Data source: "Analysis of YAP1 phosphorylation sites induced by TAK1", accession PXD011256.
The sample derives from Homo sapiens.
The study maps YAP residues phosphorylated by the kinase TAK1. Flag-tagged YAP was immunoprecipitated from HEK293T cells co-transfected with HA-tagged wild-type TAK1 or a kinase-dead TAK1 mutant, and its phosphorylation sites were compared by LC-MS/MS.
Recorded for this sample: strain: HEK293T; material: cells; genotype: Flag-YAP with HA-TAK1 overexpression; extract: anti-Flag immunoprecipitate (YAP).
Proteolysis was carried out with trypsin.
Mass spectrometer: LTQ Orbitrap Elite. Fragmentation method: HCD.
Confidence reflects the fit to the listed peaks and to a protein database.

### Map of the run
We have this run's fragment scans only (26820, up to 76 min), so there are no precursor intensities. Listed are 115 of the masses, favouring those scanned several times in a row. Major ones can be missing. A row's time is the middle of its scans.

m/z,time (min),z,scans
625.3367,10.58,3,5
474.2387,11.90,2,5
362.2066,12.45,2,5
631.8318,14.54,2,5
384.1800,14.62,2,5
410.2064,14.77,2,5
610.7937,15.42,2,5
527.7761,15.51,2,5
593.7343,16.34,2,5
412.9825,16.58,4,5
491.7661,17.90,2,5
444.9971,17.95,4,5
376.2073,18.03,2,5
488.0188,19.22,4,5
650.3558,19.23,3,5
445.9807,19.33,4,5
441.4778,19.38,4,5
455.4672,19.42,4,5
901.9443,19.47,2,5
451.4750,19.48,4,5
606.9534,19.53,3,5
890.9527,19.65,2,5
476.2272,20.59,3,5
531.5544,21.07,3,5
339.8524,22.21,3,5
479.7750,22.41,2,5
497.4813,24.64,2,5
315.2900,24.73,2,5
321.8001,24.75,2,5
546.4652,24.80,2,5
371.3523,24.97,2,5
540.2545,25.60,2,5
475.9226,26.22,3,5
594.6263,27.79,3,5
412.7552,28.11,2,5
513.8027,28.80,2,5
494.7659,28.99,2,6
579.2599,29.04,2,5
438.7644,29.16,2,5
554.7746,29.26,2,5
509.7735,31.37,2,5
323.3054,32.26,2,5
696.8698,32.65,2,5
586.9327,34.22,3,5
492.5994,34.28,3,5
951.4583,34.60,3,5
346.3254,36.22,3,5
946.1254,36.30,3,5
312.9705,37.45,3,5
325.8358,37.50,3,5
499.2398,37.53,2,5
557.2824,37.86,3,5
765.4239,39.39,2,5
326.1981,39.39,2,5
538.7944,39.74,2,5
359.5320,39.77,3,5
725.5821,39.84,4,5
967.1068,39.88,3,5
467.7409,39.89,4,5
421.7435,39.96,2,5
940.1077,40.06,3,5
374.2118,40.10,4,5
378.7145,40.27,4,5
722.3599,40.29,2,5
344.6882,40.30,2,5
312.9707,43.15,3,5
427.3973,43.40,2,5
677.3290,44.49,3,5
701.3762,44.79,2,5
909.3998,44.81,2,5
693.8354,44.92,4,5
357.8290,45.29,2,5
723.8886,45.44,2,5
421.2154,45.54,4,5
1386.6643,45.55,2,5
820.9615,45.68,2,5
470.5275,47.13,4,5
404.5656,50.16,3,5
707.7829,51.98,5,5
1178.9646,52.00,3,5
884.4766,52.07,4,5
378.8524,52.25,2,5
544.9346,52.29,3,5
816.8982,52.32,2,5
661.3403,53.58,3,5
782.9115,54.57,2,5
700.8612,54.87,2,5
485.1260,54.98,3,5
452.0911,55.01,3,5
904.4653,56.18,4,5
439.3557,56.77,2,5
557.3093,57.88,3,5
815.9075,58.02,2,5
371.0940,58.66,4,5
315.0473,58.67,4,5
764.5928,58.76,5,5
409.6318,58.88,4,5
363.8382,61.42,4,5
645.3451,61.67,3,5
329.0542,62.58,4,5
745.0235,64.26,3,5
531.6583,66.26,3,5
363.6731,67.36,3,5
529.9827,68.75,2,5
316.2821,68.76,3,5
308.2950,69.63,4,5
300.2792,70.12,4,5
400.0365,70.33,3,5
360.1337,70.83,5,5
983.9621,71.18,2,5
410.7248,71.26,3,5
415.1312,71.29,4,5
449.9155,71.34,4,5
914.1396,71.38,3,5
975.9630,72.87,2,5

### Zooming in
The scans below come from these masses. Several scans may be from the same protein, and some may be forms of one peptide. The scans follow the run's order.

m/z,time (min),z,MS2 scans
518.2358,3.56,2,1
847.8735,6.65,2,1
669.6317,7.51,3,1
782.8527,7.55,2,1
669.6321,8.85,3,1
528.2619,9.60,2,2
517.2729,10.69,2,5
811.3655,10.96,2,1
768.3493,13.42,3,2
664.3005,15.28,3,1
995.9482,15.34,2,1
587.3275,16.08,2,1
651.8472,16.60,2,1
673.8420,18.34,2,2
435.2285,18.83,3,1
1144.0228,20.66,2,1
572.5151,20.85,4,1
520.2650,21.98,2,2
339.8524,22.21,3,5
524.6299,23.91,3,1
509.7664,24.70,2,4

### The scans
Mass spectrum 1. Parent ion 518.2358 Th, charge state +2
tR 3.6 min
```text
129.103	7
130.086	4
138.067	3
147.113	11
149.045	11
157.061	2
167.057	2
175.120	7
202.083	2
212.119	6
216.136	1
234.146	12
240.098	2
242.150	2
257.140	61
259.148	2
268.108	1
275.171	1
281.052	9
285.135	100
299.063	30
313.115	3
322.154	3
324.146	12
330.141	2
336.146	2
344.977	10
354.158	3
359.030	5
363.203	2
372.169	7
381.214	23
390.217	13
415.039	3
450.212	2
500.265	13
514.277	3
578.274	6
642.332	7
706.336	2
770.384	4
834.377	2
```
Annotation: 175.12: y1, 322.15: y2, 450.21: y3, 578.27: y4, 706.34: y5, 834.38: y6, 202.08: b2, 330.14: b3, 514.28: y4-CH4SO, 642.33: y5-CH4SO, 313.12: b3-NH3
Proposed peptides:
  SNQQQQM(ox)R	very likely, 90%
Source protein: Transcriptional coactivator YAP1 (YAP1, P46937)

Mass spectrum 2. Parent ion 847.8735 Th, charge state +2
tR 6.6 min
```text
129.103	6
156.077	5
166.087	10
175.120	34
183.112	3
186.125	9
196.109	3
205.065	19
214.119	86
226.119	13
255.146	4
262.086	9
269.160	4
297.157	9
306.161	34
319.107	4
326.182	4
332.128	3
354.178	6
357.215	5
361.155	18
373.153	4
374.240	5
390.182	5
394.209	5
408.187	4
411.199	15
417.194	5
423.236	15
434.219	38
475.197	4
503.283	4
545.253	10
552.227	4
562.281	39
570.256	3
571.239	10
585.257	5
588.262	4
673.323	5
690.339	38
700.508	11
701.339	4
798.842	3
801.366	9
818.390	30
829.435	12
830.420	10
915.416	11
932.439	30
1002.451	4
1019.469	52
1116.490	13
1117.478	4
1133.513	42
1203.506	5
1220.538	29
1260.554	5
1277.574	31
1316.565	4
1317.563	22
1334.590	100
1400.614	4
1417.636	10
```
Annotation: 175.12: y1, 306.16: y2, 434.22: y3, 562.28: y4, 690.34: y5, 818.39: y6, 932.44: y7, 1019.47: y8, 1133.51: y9, 1220.54: y10, 1277.57: y11, 1334.59: y12, 214.12: b3, 361.16: b4, 475.20: b6, 417.19: y3-NH3, 545.25: y4-NH3, 801.37: y6-NH3, 915.42: y7-NH3, 1002.45: y8-NH3, 1116.49: y9-NH3, 1260.55: y11-NH3, 1316.57: y12-H2O, 1317.56: y12-NH3, 1417.64: y13-CH4SO, 196.11: b3-H2O, 297.16: b4-CH4SO, 354.18: b5-CH4SO, 411.20: b6-CH4SO, 186.13: a3, 205.07: internal-M(ox)G, 262.09: internal-M(ox)GG
Proposed peptides:
  GGVM(ox)GGSNSNQQQQMR	near certain, 99%
Source protein: Transcriptional coactivator YAP1 (YAP1, P46937)

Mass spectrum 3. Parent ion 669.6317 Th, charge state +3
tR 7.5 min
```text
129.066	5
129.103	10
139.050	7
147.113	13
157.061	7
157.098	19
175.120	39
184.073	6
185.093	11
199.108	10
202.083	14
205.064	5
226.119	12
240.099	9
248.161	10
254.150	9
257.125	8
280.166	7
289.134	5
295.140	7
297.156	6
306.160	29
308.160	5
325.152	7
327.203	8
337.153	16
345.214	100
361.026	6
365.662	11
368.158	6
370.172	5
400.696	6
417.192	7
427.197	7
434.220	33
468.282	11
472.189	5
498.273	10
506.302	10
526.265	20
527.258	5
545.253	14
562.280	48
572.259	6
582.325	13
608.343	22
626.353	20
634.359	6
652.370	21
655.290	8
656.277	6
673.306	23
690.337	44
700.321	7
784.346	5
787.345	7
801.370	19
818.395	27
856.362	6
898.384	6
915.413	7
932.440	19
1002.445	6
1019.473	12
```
Relative to scan 2, the neutral mass is about 312.14 Da heavier. Shared peaks include scan 2's y1, y2, y3, y4, y5, y6, y7 and y8. Moved by the same mass: scan 2's b3 to 526.27 (b6 here), b4 to 673.31 (b7 here), b6 to 787.35 (b9 here).
Annotation: 175.12: y1, 306.16: y2, 434.22: y3, 562.28: y4, 690.34: y5, 818.40: y6, 932.44: y7, 1019.47: y8, 185.09: b2, 370.17: b4, 427.20: b5, 526.27: b6, 673.31: b7, 787.35: b9, 289.13: y2-NH3, 417.19: y3-NH3, 545.25: y4-NH3, 801.37: y6-NH3, 915.41: y7-NH3, 1002.45: y8-NH3, 295.14: b3-H2O, 655.29: b7-H2O, 656.28: b7-NH3, 856.36: b10-H2O, 157.10: a2, 184.07: internal-SN-H2O, 202.08: internal-SN, 205.06: internal-M(ox)G, 226.12: internal-PQ, 257.13: internal-QQ
Proposed peptides:
  SPQGGVM(ox)GGSNSNQQQQMR	near certain, 99%
Source protein: Transcriptional coactivator YAP1 (YAP1, P46937)

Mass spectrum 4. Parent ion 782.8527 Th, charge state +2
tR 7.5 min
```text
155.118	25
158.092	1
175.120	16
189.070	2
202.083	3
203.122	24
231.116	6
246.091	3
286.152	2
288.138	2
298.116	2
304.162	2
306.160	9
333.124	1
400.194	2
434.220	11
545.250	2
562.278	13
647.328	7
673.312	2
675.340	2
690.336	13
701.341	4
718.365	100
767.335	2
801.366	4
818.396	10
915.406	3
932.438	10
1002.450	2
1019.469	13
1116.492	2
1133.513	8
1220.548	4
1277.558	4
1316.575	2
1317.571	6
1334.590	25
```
Against scan 2, this peptide measures about 130.04 Da lighter. The peaks in common include that scan's y5, y6, y7, y8, y9, y10, y11 and y12. Shifted by that mass: that scan's b4 to 231.12 (b2 here).
Annotation: 175.12: y1, 306.16: y2, 434.22: y3, 562.28: y4, 690.34: y5, 818.40: y6, 932.44: y7, 1019.47: y8, 1133.51: y9, 1220.55: y10, 1277.56: y11, 1334.59: y12, 231.12: b2, 288.14: b3, 158.09: y1-NH3, 545.25: y4-NH3, 673.31: y5-NH3, 801.37: y6-NH3, 915.41: y7-NH3, 1002.45: y8-NH3, 1116.49: y9-NH3, 1316.58: y12-H2O, 1317.57: y12-NH3, 203.12: a2, 189.07: internal-MG, 202.08: internal-SN, 246.09: internal-MGG, 333.12: internal-MGGS
Proposed peptides:
  VMGGSNSNQQQQMR	near certain, 99%
Source protein: Transcriptional coactivator YAP1 (YAP1, P46937)

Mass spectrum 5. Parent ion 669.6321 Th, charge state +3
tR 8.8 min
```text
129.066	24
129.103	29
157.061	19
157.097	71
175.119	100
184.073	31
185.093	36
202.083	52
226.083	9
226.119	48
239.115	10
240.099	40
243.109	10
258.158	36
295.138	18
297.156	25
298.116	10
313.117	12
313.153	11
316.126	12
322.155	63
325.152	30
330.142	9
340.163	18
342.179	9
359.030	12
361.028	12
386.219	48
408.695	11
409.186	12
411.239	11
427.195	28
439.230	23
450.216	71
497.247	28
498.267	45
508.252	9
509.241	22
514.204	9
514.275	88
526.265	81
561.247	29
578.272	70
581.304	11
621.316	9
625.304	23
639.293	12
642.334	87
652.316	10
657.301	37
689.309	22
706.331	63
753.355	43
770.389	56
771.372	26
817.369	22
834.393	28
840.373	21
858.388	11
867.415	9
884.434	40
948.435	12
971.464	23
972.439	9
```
Same precursor as scan 3. A modification may sit on another residue here, which would move the fragments between the two sites. The peaks in common include that scan's b2, b5, b6 and y1.
Annotation: 175.12: y1, 322.16: y2, 450.22: y3, 578.27: y4, 706.33: y5, 834.39: y6, 948.44: y7, 185.09: b2, 313.15: b3, 427.20: b5, 526.27: b6, 657.30: b7, 858.39: b10, 972.44: b11, 258.16: y2-CH4SO, 386.22: y3-CH4SO, 514.28: y4-CH4SO, 561.25: y4-NH3, 642.33: y5-CH4SO, 689.31: y5-NH3, 770.39: y6-CH4SO, 817.37: y6-NH3, 884.43: y7-CH4SO, 971.46: y8-CH4SO, 295.14: b3-H2O, 409.19: b5-H2O, 508.25: b6-H2O, 509.24: b6-NH3, 639.29: b7-H2O, 840.37: b10-H2O, 157.10: a2, 498.27: a6, 184.07: internal-SN-H2O, 202.08: internal-SN, 226.12: internal-PQ, 243.11: internal-NQ, 298.12: internal-NSN-H2O, 316.13: internal-NSN, 330.14: internal-SNQ, 340.16: internal-PQGG, 342.18: internal-QGGV, 439.23: internal-PQGGV
Proposed peptides:
  SPQGGVMGGSNSNQQQQM(ox)R	near certain, 99%
Source protein: Transcriptional coactivator YAP1 (YAP1, P46937)

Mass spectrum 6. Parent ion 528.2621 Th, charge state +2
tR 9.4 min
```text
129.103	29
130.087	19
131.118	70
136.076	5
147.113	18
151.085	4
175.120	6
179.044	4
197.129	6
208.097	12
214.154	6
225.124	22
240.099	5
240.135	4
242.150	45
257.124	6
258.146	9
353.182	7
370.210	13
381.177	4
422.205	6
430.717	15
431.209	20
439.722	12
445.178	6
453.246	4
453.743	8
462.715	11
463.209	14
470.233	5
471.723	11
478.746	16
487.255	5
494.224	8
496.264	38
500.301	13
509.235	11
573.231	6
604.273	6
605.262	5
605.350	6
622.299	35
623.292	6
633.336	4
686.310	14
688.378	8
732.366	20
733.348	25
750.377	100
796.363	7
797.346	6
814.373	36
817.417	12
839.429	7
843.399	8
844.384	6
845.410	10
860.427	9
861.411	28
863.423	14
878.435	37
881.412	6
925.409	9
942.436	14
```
Annotation: 147.11: y1, 445.18: y3, 573.23: y4, 686.31: y5, 814.37: y6, 942.44: y7, 471.72: y7²⁺, 242.15: b2, 370.21: b3, 129.10: y1-H2O, 130.09: y1-NH3, 381.18: y3-CH4SO, 509.24: y4-CH4SO, 750.38: y6-CH4SO, 796.36: y6-H2O, 797.35: y6-NH3, 878.44: y7-CH4SO, 925.41: y7-NH3, 439.72: y7-CH4SO²⁺, 462.72: y7-H2O²⁺, 463.21: y7-NH3²⁺, 225.12: b2-NH3, 353.18: b3-NH3, 845.41: b7-CH4SO, 214.15: a2, 496.26: precursor-CH4SO²⁺
Proposed peptides:
  LQQLQM(ox)EK, carrying a sodium ion in place of a proton (+21.982 Da) at an undetermined site	very likely, 90%
Source protein: Transcriptional coactivator YAP1 (YAP1, P46937)

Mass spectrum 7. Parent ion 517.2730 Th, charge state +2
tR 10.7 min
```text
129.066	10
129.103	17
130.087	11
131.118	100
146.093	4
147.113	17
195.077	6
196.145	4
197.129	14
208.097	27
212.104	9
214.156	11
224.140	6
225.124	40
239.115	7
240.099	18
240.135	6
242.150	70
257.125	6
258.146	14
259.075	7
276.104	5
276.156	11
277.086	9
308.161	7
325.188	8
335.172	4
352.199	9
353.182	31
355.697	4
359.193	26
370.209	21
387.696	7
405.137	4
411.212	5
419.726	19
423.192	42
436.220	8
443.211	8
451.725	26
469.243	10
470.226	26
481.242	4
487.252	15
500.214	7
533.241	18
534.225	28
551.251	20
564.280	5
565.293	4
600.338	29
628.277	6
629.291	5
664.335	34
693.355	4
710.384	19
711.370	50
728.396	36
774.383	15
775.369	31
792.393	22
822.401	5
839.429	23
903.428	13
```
Relative to scan 6, the neutral mass is about 21.98 Da lighter. Recurring here: scan 6's b2, b3 and y1. Shifted by that mass: that scan's y3 to 423.19, y4 to 551.25, y5 to 664.34, y6 to 792.39.
Annotation: 147.11: y1, 276.16: y2, 423.19: y3, 551.25: y4, 664.34: y5, 792.39: y6, 242.15: b2, 370.21: b3, 129.10: y1-H2O, 130.09: y1-NH3, 258.15: y2-H2O, 359.19: y3-CH4SO, 487.25: y4-CH4SO, 533.24: y4-H2O, 534.23: y4-NH3, 600.34: y5-CH4SO, 728.40: y6-CH4SO, 774.38: y6-H2O, 775.37: y6-NH3, 387.70: y6-H2O²⁺, 903.43: y7-NH3, 451.73: y7-H2O²⁺, 224.14: b2-H2O, 225.12: b2-NH3, 352.20: b3-H2O, 353.18: b3-NH3, 214.16: a2, 257.13: internal-QQ, 259.08: internal-M(ox)E-H2O, 276.10: internal-QM(ox), 277.09: internal-M(ox)E
Proposed peptides:
  LQQLQM(ox)EK	near certain, 99%
Source protein: Transcriptional coactivator YAP1 (YAP1, P46937)

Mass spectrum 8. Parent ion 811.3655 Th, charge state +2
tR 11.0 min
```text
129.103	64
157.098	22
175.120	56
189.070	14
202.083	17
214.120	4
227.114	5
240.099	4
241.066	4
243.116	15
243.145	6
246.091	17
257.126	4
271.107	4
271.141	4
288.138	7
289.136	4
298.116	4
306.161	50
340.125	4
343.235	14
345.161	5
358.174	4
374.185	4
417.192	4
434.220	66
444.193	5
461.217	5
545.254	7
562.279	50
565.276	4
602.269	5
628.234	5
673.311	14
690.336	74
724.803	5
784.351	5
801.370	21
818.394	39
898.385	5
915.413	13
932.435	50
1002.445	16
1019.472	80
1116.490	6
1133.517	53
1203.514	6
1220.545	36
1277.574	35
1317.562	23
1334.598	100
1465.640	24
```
Compared with scan 4, this peptide measures about 57.03 Da heavier. Shared peaks include that scan's y5, y6, y7, y8, y9, y10, y11 and y12. Moved by the same mass: that scan's b2 to 288.14 (b3 here), b3 to 345.16 (b4 here).
Annotation: 175.12: y1, 306.16: y2, 434.22: y3, 562.28: y4, 690.34: y5, 818.39: y6, 932.44: y7, 1019.47: y8, 1133.52: y9, 1220.55: y10, 1277.57: y11, 1334.60: y12, 1465.64: y13, 157.10: b2, 288.14: b3, 345.16: b4, 289.14: y2-NH3, 417.19: y3-NH3, 545.25: y4-NH3, 673.31: y5-NH3, 801.37: y6-NH3, 915.41: y7-NH3, 1002.45: y8-NH3, 1116.49: y9-NH3, 1203.51: y10-NH3, 602.27: y10-NH3²⁺, 1317.56: y12-NH3, 724.80: y13-NH3²⁺, 129.10: a2, 189.07: internal-MG, 202.08: internal-SN, 246.09: internal-MGG, 257.13: internal-QQ
Proposed peptides:
  GVMGGSNSNQQQQMR	near certain, 99%
Source protein: Transcriptional coactivator YAP1 (YAP1, P46937)

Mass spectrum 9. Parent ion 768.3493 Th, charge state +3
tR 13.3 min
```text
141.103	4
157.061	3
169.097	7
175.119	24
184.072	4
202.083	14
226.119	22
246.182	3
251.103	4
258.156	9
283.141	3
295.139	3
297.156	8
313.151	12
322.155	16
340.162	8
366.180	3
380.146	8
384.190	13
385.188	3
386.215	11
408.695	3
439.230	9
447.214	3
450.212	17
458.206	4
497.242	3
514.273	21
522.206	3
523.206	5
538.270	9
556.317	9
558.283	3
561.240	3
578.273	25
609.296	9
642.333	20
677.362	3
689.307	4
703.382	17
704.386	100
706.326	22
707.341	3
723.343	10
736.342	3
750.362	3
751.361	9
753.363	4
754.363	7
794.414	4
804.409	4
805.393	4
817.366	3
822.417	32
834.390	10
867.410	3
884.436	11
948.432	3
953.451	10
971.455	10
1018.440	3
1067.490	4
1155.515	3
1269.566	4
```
Against scan 5, this peptide measures about 296.15 Da heavier. The peaks in common include scan 5's y1, y2, y3, y4, y5, y6 and y7. Moved by the same mass: that scan's b3 to 609.30 (b6 here), b5 to 723.34 (b8 here), b6 to 822.42 (b9 here), b7 to 953.45 (b10 here).
Annotation: 175.12: y1, 322.16: y2, 450.21: y3, 578.27: y4, 706.33: y5, 834.39: y6, 948.43: y7, 169.10: b2, 297.16: b3, 384.19: b4, 609.30: b6, 723.34: b8, 822.42: b9, 953.45: b10, 1067.49: b12, 258.16: y2-CH4SO, 386.22: y3-CH4SO, 514.27: y4-CH4SO, 561.24: y4-NH3, 642.33: y5-CH4SO, 689.31: y5-NH3, 817.37: y6-NH3, 884.44: y7-CH4SO, 1018.44: y8-NH3, 366.18: b4-H2O, 804.41: b9-H2O, 805.39: b9-NH3, 141.10: a2, 794.41: a9, 184.07: internal-GGS-H2O, 202.08: internal-GGS, 283.14: internal-PQG, 295.14: internal-PQS-H2O, 313.15: internal-PQS, 340.16: internal-PQGG, 439.23: internal-PQGGV
Proposed peptides:
  APQSPQGGVMGGSNSNQQQQM(ox)R	near certain, 99%
Source protein: Transcriptional coactivator YAP1 (YAP1, P46937)

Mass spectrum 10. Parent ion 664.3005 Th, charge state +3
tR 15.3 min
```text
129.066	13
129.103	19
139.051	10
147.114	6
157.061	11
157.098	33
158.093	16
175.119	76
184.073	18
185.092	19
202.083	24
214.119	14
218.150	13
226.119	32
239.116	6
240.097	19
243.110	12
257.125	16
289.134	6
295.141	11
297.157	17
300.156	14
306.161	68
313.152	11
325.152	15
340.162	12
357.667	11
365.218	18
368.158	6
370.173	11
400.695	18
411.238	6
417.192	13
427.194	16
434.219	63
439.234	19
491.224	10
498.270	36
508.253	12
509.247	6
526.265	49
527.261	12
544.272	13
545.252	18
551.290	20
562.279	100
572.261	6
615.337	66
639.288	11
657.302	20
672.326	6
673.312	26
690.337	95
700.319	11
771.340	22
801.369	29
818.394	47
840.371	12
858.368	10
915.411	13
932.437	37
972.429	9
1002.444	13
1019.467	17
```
Against scan 3, this peptide measures about 15.99 Da lighter. Shared peaks include that scan's y1, y2, y3, y4, y5, y6, y7 and y8. Moved by the same mass: scan 3's b7 to 657.30, b9 to 771.34.
Annotation: 175.12: y1, 306.16: y2, 434.22: y3, 562.28: y4, 690.34: y5, 818.39: y6, 932.44: y7, 1019.47: y8, 639.29: y11²⁺, 185.09: b2, 313.15: b3, 370.17: b4, 427.19: b5, 526.27: b6, 657.30: b7, 771.34: b9, 972.43: b11, 158.09: y1-NH3, 289.13: y2-NH3, 417.19: y3-NH3, 544.27: y4-H2O, 545.25: y4-NH3, 673.31: y5-NH3, 801.37: y6-NH3, 915.41: y7-NH3, 1002.44: y8-NH3, 295.14: b3-H2O, 508.25: b6-H2O, 840.37: b10-H2O, 157.10: a2, 498.27: a6, 184.07: internal-SN-H2O, 202.08: internal-SN, 214.12: internal-GGV, 226.12: internal-PQ, 243.11: internal-NQ, 257.13: internal-QQ, 340.16: internal-PQGG, 439.23: internal-PQGGV
Proposed peptides:
  SPQGGVMGGSNSNQQQQMR	near certain, 99%
Source protein: Transcriptional coactivator YAP1 (YAP1, P46937)

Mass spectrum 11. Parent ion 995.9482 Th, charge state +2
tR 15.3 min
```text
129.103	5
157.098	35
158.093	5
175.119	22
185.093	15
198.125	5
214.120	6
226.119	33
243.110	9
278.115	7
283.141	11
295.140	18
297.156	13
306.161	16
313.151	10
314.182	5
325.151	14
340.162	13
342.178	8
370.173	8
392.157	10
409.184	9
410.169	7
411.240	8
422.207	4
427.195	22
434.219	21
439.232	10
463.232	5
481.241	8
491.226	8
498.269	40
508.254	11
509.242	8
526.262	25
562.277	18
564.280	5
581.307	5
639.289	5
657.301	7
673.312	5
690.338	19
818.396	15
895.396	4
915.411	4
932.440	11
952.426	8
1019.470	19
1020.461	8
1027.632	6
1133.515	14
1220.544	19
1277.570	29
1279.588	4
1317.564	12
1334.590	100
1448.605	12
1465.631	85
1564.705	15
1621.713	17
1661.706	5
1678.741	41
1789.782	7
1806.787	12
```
Same neutral mass as scan 10, at another charge and at about the same time. Recurring here: that scan's y2, y3, y4, y5, y6, y7, y8 and y11²⁺.
Annotation: 175.12: y1, 306.16: y2, 434.22: y3, 562.28: y4, 690.34: y5, 818.40: y6, 932.44: y7, 1019.47: y8, 1133.52: y9, 1220.54: y10, 1277.57: y11, 639.29: y11²⁺, 1334.59: y12, 1465.63: y13, 1564.71: y14, 1621.71: y15, 1678.74: y16, 1806.79: y17, 952.43: y18²⁺, 185.09: b2, 313.15: b3, 370.17: b4, 427.20: b5, 526.26: b6, 657.30: b7, 158.09: y1-NH3, 673.31: y5-NH3, 915.41: y7-NH3, 1317.56: y12-NH3, 1448.61: y13-NH3, 1661.71: y16-NH3, 1789.78: y17-NH3, 895.40: y17-NH3²⁺, 295.14: b3-H2O, 409.18: b5-H2O, 410.17: b5-NH3, 508.25: b6-H2O, 509.24: b6-NH3, 157.10: a2, 342.18: a4, 498.27: a6, 198.13: internal-PQ-CO, 214.12: internal-GGV, 226.12: internal-PQ, 243.11: internal-NQ, 283.14: internal-PQG, 340.16: internal-PQGG, 439.23: internal-PQGGV
Proposed peptides:
  SPQGGVMGGSNSNQQQQMR	near certain, 99%
Source protein: Transcriptional coactivator YAP1 (YAP1, P46937)

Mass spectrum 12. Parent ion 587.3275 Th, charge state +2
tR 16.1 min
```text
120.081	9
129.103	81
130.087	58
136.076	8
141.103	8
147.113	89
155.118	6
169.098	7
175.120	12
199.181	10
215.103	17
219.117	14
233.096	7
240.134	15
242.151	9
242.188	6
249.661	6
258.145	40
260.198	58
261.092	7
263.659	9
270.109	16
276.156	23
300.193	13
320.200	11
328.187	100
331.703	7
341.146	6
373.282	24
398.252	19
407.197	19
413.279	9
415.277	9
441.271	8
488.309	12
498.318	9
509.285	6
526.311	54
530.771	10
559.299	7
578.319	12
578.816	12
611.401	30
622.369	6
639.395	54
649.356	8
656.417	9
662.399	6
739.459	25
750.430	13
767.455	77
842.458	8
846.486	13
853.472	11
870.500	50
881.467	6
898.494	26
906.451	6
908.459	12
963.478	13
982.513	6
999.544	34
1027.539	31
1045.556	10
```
Annotation: 147.11: y1, 276.16: y2, 407.20: y3, 398.25: b3, 526.31: b4, 263.66: b4²⁺, 639.40: b5, 320.20: b5²⁺, 767.46: b6, 898.49: b7, 1027.54: b8, 129.10: y1-H2O, 130.09: y1-NH3, 258.15: y2-H2O, 509.29: b4-NH3, 622.37: b5-NH3, 750.43: b6-NH3, 881.47: b7-NH3, 498.32: a4, 611.40: a5, 739.46: a6, 870.50: a7, 999.54: a8, 578.32: precursor-H2O²⁺, 578.82: precursor-NH3²⁺, 233.10: internal-ME-CO, 242.15: internal-LQ, 261.09: internal-ME
Proposed peptides:
  RLQQLQMEK	near certain, 99%
Source protein: Transcriptional coactivator YAP1 (YAP1, P46937)

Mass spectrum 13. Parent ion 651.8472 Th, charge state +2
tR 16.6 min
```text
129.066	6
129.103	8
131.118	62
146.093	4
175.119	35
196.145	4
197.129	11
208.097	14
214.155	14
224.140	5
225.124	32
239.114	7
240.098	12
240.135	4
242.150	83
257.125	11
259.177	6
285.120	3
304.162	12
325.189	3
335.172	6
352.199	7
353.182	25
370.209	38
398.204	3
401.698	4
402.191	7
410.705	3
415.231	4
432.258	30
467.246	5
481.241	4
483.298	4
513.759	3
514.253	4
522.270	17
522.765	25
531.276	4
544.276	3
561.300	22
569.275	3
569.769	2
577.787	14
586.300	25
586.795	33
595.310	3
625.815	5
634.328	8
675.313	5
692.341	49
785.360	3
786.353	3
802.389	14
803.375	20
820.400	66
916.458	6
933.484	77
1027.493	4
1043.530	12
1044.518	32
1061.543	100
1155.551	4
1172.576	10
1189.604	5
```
Compared with scan 7, the neutral mass is about 269.15 Da heavier. Shared peaks include that scan's b2 and b3. Shifted by that mass: that scan's y3 to 692.34 (y5 here), y4 to 820.40 (y6 here), y5 to 933.48 (y7 here), y6 to 1061.54 (y8 here).
Annotation: 175.12: y1, 304.16: y2, 432.26: y3, 561.30: y4, 692.34: y5, 820.40: y6, 410.71: y6²⁺, 933.48: y7, 467.25: y7²⁺, 1061.54: y8, 531.28: y8²⁺, 1189.60: y9, 595.31: y9²⁺, 242.15: b2, 370.21: b3, 483.30: b4, 415.23: y3-NH3, 544.28: y4-NH3, 675.31: y5-NH3, 802.39: y6-H2O, 803.38: y6-NH3, 401.70: y6-H2O²⁺, 402.19: y6-NH3²⁺, 916.46: y7-NH3, 1043.53: y8-H2O, 1044.52: y8-NH3, 522.27: y8-H2O²⁺, 522.77: y8-NH3²⁺, 1172.58: y9-NH3, 586.30: y9-H2O²⁺, 586.80: y9-NH3²⁺, 224.14: b2-H2O, 225.12: b2-NH3, 352.20: b3-H2O, 353.18: b3-NH3, 214.16: a2, 257.13: internal-QQ
Proposed peptides:
  LQQLQMEKER	near certain, 99%
Source protein: Transcriptional coactivator YAP1 (YAP1, P46937)

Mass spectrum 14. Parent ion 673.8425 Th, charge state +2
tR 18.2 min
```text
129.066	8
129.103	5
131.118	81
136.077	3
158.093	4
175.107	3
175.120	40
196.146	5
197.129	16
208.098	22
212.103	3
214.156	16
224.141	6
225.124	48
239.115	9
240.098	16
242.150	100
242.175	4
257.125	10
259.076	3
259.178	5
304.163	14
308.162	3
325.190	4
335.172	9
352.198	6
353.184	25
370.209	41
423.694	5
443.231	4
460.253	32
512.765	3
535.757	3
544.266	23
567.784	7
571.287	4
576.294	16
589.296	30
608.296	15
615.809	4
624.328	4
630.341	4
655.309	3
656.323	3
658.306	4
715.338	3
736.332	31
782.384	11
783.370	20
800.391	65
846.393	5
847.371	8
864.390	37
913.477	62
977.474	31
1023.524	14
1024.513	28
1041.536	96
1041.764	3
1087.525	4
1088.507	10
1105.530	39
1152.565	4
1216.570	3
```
Against scan 13, this peptide measures about 43.99 Da heavier. Shared peaks include that scan's b2, b3, y1 and y2. Moved by the same mass: that scan's y5 to 736.33, y6 to 864.39, y7 to 977.47, y8 to 1105.53.
Annotation: 175.12: y1, 304.16: y2, 460.25: y3, 589.30: y4, 736.33: y5, 864.39: y6, 977.47: y7, 1105.53: y8, 242.15: b2, 370.21: b3, 158.09: y1-NH3, 443.23: y3-NH3, 571.29: y4-H2O, 800.39: y6-CH4SO, 847.37: y6-NH3, 423.69: y6-H2O²⁺, 913.48: y7-CH4SO, 1041.54: y8-CH4SO, 1087.53: y8-H2O, 1088.51: y8-NH3, 544.27: y8-H2O²⁺, 1216.57: y9-NH3, 608.30: y9-H2O²⁺, 224.14: b2-H2O, 225.12: b2-NH3, 352.20: b3-H2O, 353.18: b3-NH3, 214.16: a2, 257.13: internal-QQ
Proposed peptides:
  LQQLQM(ox)EK(fo)ER	very likely, 90%
Source protein: Transcriptional coactivator YAP1 (YAP1, P46937)

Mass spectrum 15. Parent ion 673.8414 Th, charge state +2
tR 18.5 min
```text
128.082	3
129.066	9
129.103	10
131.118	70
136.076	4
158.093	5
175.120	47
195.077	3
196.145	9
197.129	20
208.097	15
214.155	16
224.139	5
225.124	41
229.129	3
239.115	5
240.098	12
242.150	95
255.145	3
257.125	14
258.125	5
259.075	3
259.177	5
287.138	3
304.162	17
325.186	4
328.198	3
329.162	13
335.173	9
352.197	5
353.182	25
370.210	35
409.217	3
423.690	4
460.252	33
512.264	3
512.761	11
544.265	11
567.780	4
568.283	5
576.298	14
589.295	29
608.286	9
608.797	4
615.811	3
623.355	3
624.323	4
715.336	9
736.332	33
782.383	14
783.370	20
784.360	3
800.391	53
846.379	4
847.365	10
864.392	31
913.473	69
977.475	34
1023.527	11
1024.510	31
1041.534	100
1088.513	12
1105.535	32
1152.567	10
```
Same precursor as scan 14 and at about the same time. The peaks in common include scan 14's y1, y2, y3, y4, y5, y6, y7 and y8.
Annotation: 175.12: y1, 304.16: y2, 460.25: y3, 589.30: y4, 736.33: y5, 864.39: y6, 977.48: y7, 1105.54: y8, 242.15: b2, 370.21: b3, 158.09: y1-NH3, 287.14: y2-NH3, 800.39: y6-CH4SO, 846.38: y6-H2O, 847.37: y6-NH3, 423.69: y6-H2O²⁺, 913.47: y7-CH4SO, 1041.53: y8-CH4SO, 1088.51: y8-NH3, 544.27: y8-H2O²⁺, 224.14: b2-H2O, 225.12: b2-NH3, 352.20: b3-H2O, 353.18: b3-NH3, 214.16: a2, 229.13: internal-QQ-CO, 257.13: internal-QQ
Proposed peptides:
  LQQLQM(ox)EK(fo)ER	very likely, 90%
Source protein: Transcriptional coactivator YAP1 (YAP1, P46937)

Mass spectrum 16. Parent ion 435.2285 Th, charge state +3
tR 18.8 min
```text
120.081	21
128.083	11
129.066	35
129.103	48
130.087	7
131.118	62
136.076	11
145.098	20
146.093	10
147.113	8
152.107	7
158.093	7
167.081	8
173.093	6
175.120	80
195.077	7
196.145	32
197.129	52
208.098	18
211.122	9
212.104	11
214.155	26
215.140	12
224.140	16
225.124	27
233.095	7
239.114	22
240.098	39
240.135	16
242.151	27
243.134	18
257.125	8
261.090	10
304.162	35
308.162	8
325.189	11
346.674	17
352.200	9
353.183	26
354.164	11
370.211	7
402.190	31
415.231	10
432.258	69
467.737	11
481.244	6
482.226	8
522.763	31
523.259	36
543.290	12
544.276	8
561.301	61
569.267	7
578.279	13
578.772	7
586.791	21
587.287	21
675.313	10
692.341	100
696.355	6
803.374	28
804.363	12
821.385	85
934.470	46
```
Against scan 13, this peptide measures about 0.98 Da heavier. The peaks in common include scan 13's b2, b3, y1, y2, y3, y4 and y5. Moved by the same mass, divided by the ion's charge: that scan's y6 to 821.39, y7 to 934.47, y7²⁺ to 467.74.
Annotation: 175.12: y1, 304.16: y2, 432.26: y3, 561.30: y4, 692.34: y5, 346.67: y5²⁺, 821.39: y6, 934.47: y7, 467.74: y7²⁺, 242.15: b2, 370.21: b3, 158.09: y1-NH3, 415.23: y3-NH3, 543.29: y4-H2O, 544.28: y4-NH3, 675.31: y5-NH3, 803.37: y6-H2O, 804.36: y6-NH3, 402.19: y6-H2O²⁺, 522.76: y8-H2O²⁺, 523.26: y8-NH3²⁺, 586.79: y9-H2O²⁺, 587.29: y9-NH3²⁺, 224.14: b2-H2O, 225.12: b2-NH3, 352.20: b3-H2O, 353.18: b3-NH3, 214.16: a2, 215.14: internal-LQ(deam)-CO, 233.10: internal-Q(deam)M-CO, 243.13: internal-LQ(deam), 257.13: internal-QQ, 261.09: internal-Q(deam)M
Proposed peptides:
  LQQLQ(deam)MEKER	near certain, 99%
Source protein: Transcriptional coactivator YAP1 (YAP1, P46937)

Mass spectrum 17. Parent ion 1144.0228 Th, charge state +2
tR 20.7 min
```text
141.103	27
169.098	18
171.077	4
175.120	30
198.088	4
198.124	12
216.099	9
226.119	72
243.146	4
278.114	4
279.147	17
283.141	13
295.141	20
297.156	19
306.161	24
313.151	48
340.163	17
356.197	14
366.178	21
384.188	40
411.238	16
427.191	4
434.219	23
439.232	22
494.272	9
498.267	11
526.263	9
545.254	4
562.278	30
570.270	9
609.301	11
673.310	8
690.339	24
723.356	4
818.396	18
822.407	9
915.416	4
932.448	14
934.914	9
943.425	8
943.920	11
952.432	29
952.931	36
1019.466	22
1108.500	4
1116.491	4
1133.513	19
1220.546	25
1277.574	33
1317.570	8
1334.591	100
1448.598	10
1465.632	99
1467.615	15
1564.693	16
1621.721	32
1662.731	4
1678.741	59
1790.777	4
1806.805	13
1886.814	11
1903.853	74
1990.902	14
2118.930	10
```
Against scan 9, this peptide measures about 16.00 Da lighter. Recurring here: that scan's b2, b3, b4, b6, b9 and y1. Moved by the same mass: scan 9's y2 to 306.16, y3 to 434.22, y4 to 562.28, y5 to 690.34, y6 to 818.40.
Annotation: 175.12: y1, 306.16: y2, 434.22: y3, 562.28: y4, 690.34: y5, 818.40: y6, 932.45: y7, 1019.47: y8, 1133.51: y9, 1220.55: y10, 1277.57: y11, 1334.59: y12, 1465.63: y13, 1564.69: y14, 1621.72: y15, 1678.74: y16, 1806.81: y17, 1903.85: y18, 952.43: y18²⁺, 1990.90: y19, 2118.93: y20, 1108.50: y21²⁺, 169.10: b2, 297.16: b3, 384.19: b4, 609.30: b6, 822.41: b9, 545.25: y4-NH3, 673.31: y5-NH3, 915.42: y7-NH3, 1116.49: y9-NH3, 1317.57: y12-NH3, 1448.60: y13-NH3, 1886.81: y18-NH3, 943.43: y18-H2O²⁺, 943.92: y18-NH3²⁺, 279.15: b3-H2O, 366.18: b4-H2O, 141.10: a2, 356.20: a4, 198.09: internal-QS-H2O, 198.12: internal-PQ-CO, 216.10: internal-QS, 226.12: internal-PQ, 283.14: internal-PQG, 295.14: internal-PQS-H2O, 313.15: internal-PQS, 340.16: internal-PQGG, 439.23: internal-PQGGV, 570.27: internal-PQGGVM, 952.93: y18²⁺ M+1
Proposed peptides:
  APQSPQGGVMGGSNSNQQQQMR	near certain, 99%
Source protein: Transcriptional coactivator YAP1 (YAP1, P46937)

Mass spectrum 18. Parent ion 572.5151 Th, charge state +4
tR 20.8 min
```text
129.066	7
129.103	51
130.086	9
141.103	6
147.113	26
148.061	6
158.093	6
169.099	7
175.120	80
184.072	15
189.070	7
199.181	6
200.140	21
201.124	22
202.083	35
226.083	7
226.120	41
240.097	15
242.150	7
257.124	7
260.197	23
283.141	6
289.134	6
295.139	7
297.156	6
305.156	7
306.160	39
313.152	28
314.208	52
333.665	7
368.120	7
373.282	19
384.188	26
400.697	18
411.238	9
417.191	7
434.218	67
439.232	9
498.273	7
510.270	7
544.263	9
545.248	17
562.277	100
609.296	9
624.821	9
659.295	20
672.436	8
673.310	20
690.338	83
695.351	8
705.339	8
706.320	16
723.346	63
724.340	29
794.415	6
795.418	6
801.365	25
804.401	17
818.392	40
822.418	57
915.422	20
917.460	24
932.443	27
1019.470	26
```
The same neutral mass as scan 17, at another charge and at about the same time. The peaks in common include that scan's y1, y2, y3, y4, y5, y6, y7 and y8.
Annotation: 175.12: y1, 306.16: y2, 434.22: y3, 562.28: y4, 690.34: y5, 818.39: y6, 932.44: y7, 1019.47: y8, 169.10: b2, 297.16: b3, 384.19: b4, 609.30: b6, 723.35: b8, 822.42: b9, 158.09: y1-NH3, 289.13: y2-NH3, 417.19: y3-NH3, 544.26: y4-H2O, 545.25: y4-NH3, 673.31: y5-NH3, 801.37: y6-NH3, 915.42: y7-NH3, 659.30: y12-NH3²⁺, 705.34: b8-H2O, 706.32: b8-NH3, 804.40: b9-H2O, 141.10: a2, 695.35: a8, 794.42: a9, 184.07: internal-SN-H2O, 189.07: internal-MG, 202.08: internal-SN, 226.12: internal-PQ, 257.12: internal-QQ, 283.14: internal-PQG, 295.14: internal-PQS-H2O, 313.15: internal-PQS, 439.23: internal-PQGGV, 795.42: a9 M+1
Proposed peptides:
  APQSPQGGVMGGSNSNQQQQMR	near certain, 99%
Source protein: Transcriptional coactivator YAP1 (YAP1, P46937)

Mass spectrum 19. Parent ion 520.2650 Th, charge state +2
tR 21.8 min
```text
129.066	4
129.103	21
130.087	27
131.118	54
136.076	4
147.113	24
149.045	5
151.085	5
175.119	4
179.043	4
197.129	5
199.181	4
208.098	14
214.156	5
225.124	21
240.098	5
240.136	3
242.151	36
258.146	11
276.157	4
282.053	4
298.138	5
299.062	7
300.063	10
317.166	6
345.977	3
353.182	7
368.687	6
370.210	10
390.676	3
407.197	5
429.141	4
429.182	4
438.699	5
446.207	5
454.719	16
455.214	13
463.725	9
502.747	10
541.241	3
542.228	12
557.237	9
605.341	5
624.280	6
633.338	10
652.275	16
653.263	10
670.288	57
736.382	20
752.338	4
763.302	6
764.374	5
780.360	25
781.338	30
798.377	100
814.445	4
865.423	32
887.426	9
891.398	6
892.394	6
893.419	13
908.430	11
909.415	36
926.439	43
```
Annotation: -
Proposed peptides: no confident match

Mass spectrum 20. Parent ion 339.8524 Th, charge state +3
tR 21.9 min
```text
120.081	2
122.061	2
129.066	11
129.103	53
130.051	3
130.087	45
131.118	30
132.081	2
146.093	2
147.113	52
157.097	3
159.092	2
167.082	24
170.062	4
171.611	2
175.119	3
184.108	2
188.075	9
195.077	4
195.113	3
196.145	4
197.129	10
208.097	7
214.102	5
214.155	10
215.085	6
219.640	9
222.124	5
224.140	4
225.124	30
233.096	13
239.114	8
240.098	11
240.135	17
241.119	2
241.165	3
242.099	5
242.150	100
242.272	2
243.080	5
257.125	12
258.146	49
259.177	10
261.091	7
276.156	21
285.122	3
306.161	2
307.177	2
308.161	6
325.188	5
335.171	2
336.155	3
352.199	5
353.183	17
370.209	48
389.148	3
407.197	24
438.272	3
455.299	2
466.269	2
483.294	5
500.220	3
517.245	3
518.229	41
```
Relative to scan 7, this peptide measures about 16.00 Da lighter. Recurring here: that scan's b2, b3, y1 and y2. Moved by the same mass: scan 7's y3 to 407.20.
Annotation: 147.11: y1, 276.16: y2, 407.20: y3, 242.15: b2, 370.21: b3, 483.29: b4, 129.10: y1-H2O, 130.09: y1-NH3, 258.15: y2-H2O, 517.25: y4-H2O, 518.23: y4-NH3, 224.14: b2-H2O, 225.12: b2-NH3, 352.20: b3-H2O, 353.18: b3-NH3, 466.27: b4-NH3, 214.16: a2, 455.30: a4, 233.10: internal-ME-CO, 243.08: internal-ME-H2O, 257.13: internal-QQ, 261.09: internal-ME, 389.15: internal-QME
Proposed peptides:
  LQQLQMEK	near certain, 99%
Source protein: Transcriptional coactivator YAP1 (YAP1, P46937)

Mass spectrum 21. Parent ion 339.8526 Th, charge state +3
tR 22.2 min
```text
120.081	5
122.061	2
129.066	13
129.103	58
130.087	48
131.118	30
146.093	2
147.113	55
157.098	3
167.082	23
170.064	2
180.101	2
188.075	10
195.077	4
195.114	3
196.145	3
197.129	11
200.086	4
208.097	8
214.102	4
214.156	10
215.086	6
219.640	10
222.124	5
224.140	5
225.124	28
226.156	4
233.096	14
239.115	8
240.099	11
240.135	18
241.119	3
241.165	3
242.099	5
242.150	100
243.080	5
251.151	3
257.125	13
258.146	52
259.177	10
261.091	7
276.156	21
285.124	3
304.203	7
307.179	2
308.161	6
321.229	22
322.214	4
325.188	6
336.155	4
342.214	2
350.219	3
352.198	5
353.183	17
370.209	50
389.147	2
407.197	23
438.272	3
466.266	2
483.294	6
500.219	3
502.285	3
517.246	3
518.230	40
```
Same precursor as scan 20 and at about the same time. Recurring here: that scan's b2, b3, b4, y1, y2 and y3.
Annotation: 147.11: y1, 276.16: y2, 407.20: y3, 242.15: b2, 370.21: b3, 483.29: b4, 129.10: y1-H2O, 130.09: y1-NH3, 258.15: y2-H2O, 517.25: y4-H2O, 518.23: y4-NH3, 224.14: b2-H2O, 225.12: b2-NH3, 352.20: b3-H2O, 353.18: b3-NH3, 466.27: b4-NH3, 214.16: a2, 342.21: a3, 233.10: internal-ME-CO, 243.08: internal-ME-H2O, 257.13: internal-QQ, 261.09: internal-ME, 389.15: internal-QME
Proposed peptides:
  LQQLQMEK	near certain, 99%
Source protein: Transcriptional coactivator YAP1 (YAP1, P46937)

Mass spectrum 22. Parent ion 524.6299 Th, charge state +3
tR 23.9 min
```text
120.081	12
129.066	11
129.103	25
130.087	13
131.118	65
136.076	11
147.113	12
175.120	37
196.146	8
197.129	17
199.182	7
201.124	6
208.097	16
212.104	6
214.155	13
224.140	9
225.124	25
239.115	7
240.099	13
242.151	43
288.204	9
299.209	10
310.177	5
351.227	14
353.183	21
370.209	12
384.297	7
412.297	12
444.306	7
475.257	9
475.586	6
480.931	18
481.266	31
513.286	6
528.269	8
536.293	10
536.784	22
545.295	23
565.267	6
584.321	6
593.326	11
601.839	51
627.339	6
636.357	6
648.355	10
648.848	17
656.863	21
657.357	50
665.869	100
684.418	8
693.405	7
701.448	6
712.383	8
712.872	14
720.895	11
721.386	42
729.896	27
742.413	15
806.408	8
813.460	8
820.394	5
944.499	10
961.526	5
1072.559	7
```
Compared with scan 13, the neutral mass is about 269.19 Da heavier. Shared peaks include that scan's b2, b3 and y1. Moved by the same mass, divided by the ion's charge: scan 13's y3 to 701.45 (y5 here), y5 to 961.53 (y7 here), y6²⁺ to 545.30 (y8²⁺ here), y7²⁺ to 601.84 (y9²⁺ here), y8²⁺ to 665.87 (y10²⁺ here).
Annotation: 175.12: y1, 288.20: y2, 444.31: y3, 701.45: y5, 351.23: y5²⁺, 961.53: y7, 481.27: y7²⁺, 545.30: y8²⁺, 601.84: y9²⁺, 665.87: y10²⁺, 729.90: y11²⁺, 242.15: b2, 370.21: b3, 684.42: y5-NH3, 813.46: y6-NH3, 944.50: y7-NH3, 1072.56: y8-NH3, 536.29: y8-H2O²⁺, 536.78: y8-NH3²⁺, 593.33: y9-NH3²⁺, 656.86: y10-H2O²⁺, 657.36: y10-NH3²⁺, 720.90: y11-H2O²⁺, 721.39: y11-NH3²⁺, 224.14: b2-H2O, 225.12: b2-NH3, 353.18: b3-NH3, 214.16: a2
Proposed peptides:
  LQQLQMEKERLR	near certain, 99%
Source protein: Transcriptional coactivator YAP1 (YAP1, P46937)

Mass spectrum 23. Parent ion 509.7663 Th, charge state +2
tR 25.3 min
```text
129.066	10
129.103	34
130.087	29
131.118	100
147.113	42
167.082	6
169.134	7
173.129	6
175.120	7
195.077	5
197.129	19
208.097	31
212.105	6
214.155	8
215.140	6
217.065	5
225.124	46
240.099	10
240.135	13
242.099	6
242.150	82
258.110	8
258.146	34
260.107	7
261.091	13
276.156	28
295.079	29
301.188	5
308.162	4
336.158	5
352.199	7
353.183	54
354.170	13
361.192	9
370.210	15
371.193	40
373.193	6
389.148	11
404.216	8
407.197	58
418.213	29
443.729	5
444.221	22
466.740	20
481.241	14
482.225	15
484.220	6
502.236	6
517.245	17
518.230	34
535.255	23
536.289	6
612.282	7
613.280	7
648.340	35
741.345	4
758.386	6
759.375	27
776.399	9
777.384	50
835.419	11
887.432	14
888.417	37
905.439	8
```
Against scan 21, the neutral mass is about 0.98 Da heavier. Recurring here: scan 21's b2, y1, y2 and y3. Shifted by that mass: scan 21's b3 to 371.19.
Annotation: 147.11: y1, 276.16: y2, 407.20: y3, 535.26: y4, 648.34: y5, 777.38: y6, 905.44: y7, 242.15: b2, 371.19: b3, 129.10: y1-H2O, 130.09: y1-NH3, 258.15: y2-H2O, 517.25: y4-H2O, 518.23: y4-NH3, 759.38: y6-H2O, 887.43: y7-H2O, 888.42: y7-NH3, 444.22: y7-H2O²⁺, 225.12: b2-NH3, 353.18: b3-H2O, 354.17: b3-NH3, 214.16: a2, 258.11: internal-QQ(deam), 260.11: internal-QM, 261.09: internal-ME, 373.19: internal-LQM, 389.15: internal-QME, 502.24: internal-Q(deam)LQM
Proposed peptides:
  LQQ(deam)LQMEK	near certain, 99%
Source protein: Transcriptional coactivator YAP1 (YAP1, P46937)

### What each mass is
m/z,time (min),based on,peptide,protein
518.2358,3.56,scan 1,SNQQQQM(ox)R,YAP1
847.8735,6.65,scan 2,GGVM(ox)GGSNSNQQQQMR,YAP1
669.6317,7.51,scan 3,SPQGGVM(ox)GGSNSNQQQQMR,YAP1
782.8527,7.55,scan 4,VMGGSNSNQQQQMR,YAP1
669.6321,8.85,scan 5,SPQGGVMGGSNSNQQQQM(ox)R,YAP1
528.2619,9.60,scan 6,LQQLQM(ox)EK with a sodium ion in place of a proton (+21.982 Da); the site is not settled,YAP1
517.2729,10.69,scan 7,LQQLQM(ox)EK,YAP1
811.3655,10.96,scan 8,GVMGGSNSNQQQQMR,YAP1
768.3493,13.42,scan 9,APQSPQGGVMGGSNSNQQQQM(ox)R,YAP1
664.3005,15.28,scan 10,SPQGGVMGGSNSNQQQQMR,YAP1
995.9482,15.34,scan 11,SPQGGVMGGSNSNQQQQMR,YAP1
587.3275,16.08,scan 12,RLQQLQMEK,YAP1
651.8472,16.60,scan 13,LQQLQMEKER,YAP1
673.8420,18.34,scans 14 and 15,LQQLQM(ox)EK(fo)ER,YAP1
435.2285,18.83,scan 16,LQQLQ(deam)MEKER,YAP1
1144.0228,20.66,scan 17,APQSPQGGVMGGSNSNQQQQMR,YAP1
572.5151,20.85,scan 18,APQSPQGGVMGGSNSNQQQQMR,YAP1
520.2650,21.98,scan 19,unlabelled,-
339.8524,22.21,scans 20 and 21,LQQLQMEK,YAP1
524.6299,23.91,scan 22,LQQLQMEKERLR,YAP1
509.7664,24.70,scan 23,LQQ(deam)LQMEK,YAP1

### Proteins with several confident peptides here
- Scans 1, 2, 3, 4, 5, 6, 7, 8, 9, 10, 11, 12, 13, 14, 15, 16, 17, 18, 20, 21, 22 and 23: 10 peptides of Transcriptional coactivator YAP1 (YAP1, P46937). These scans cover residues 286-319 of its 504 residues.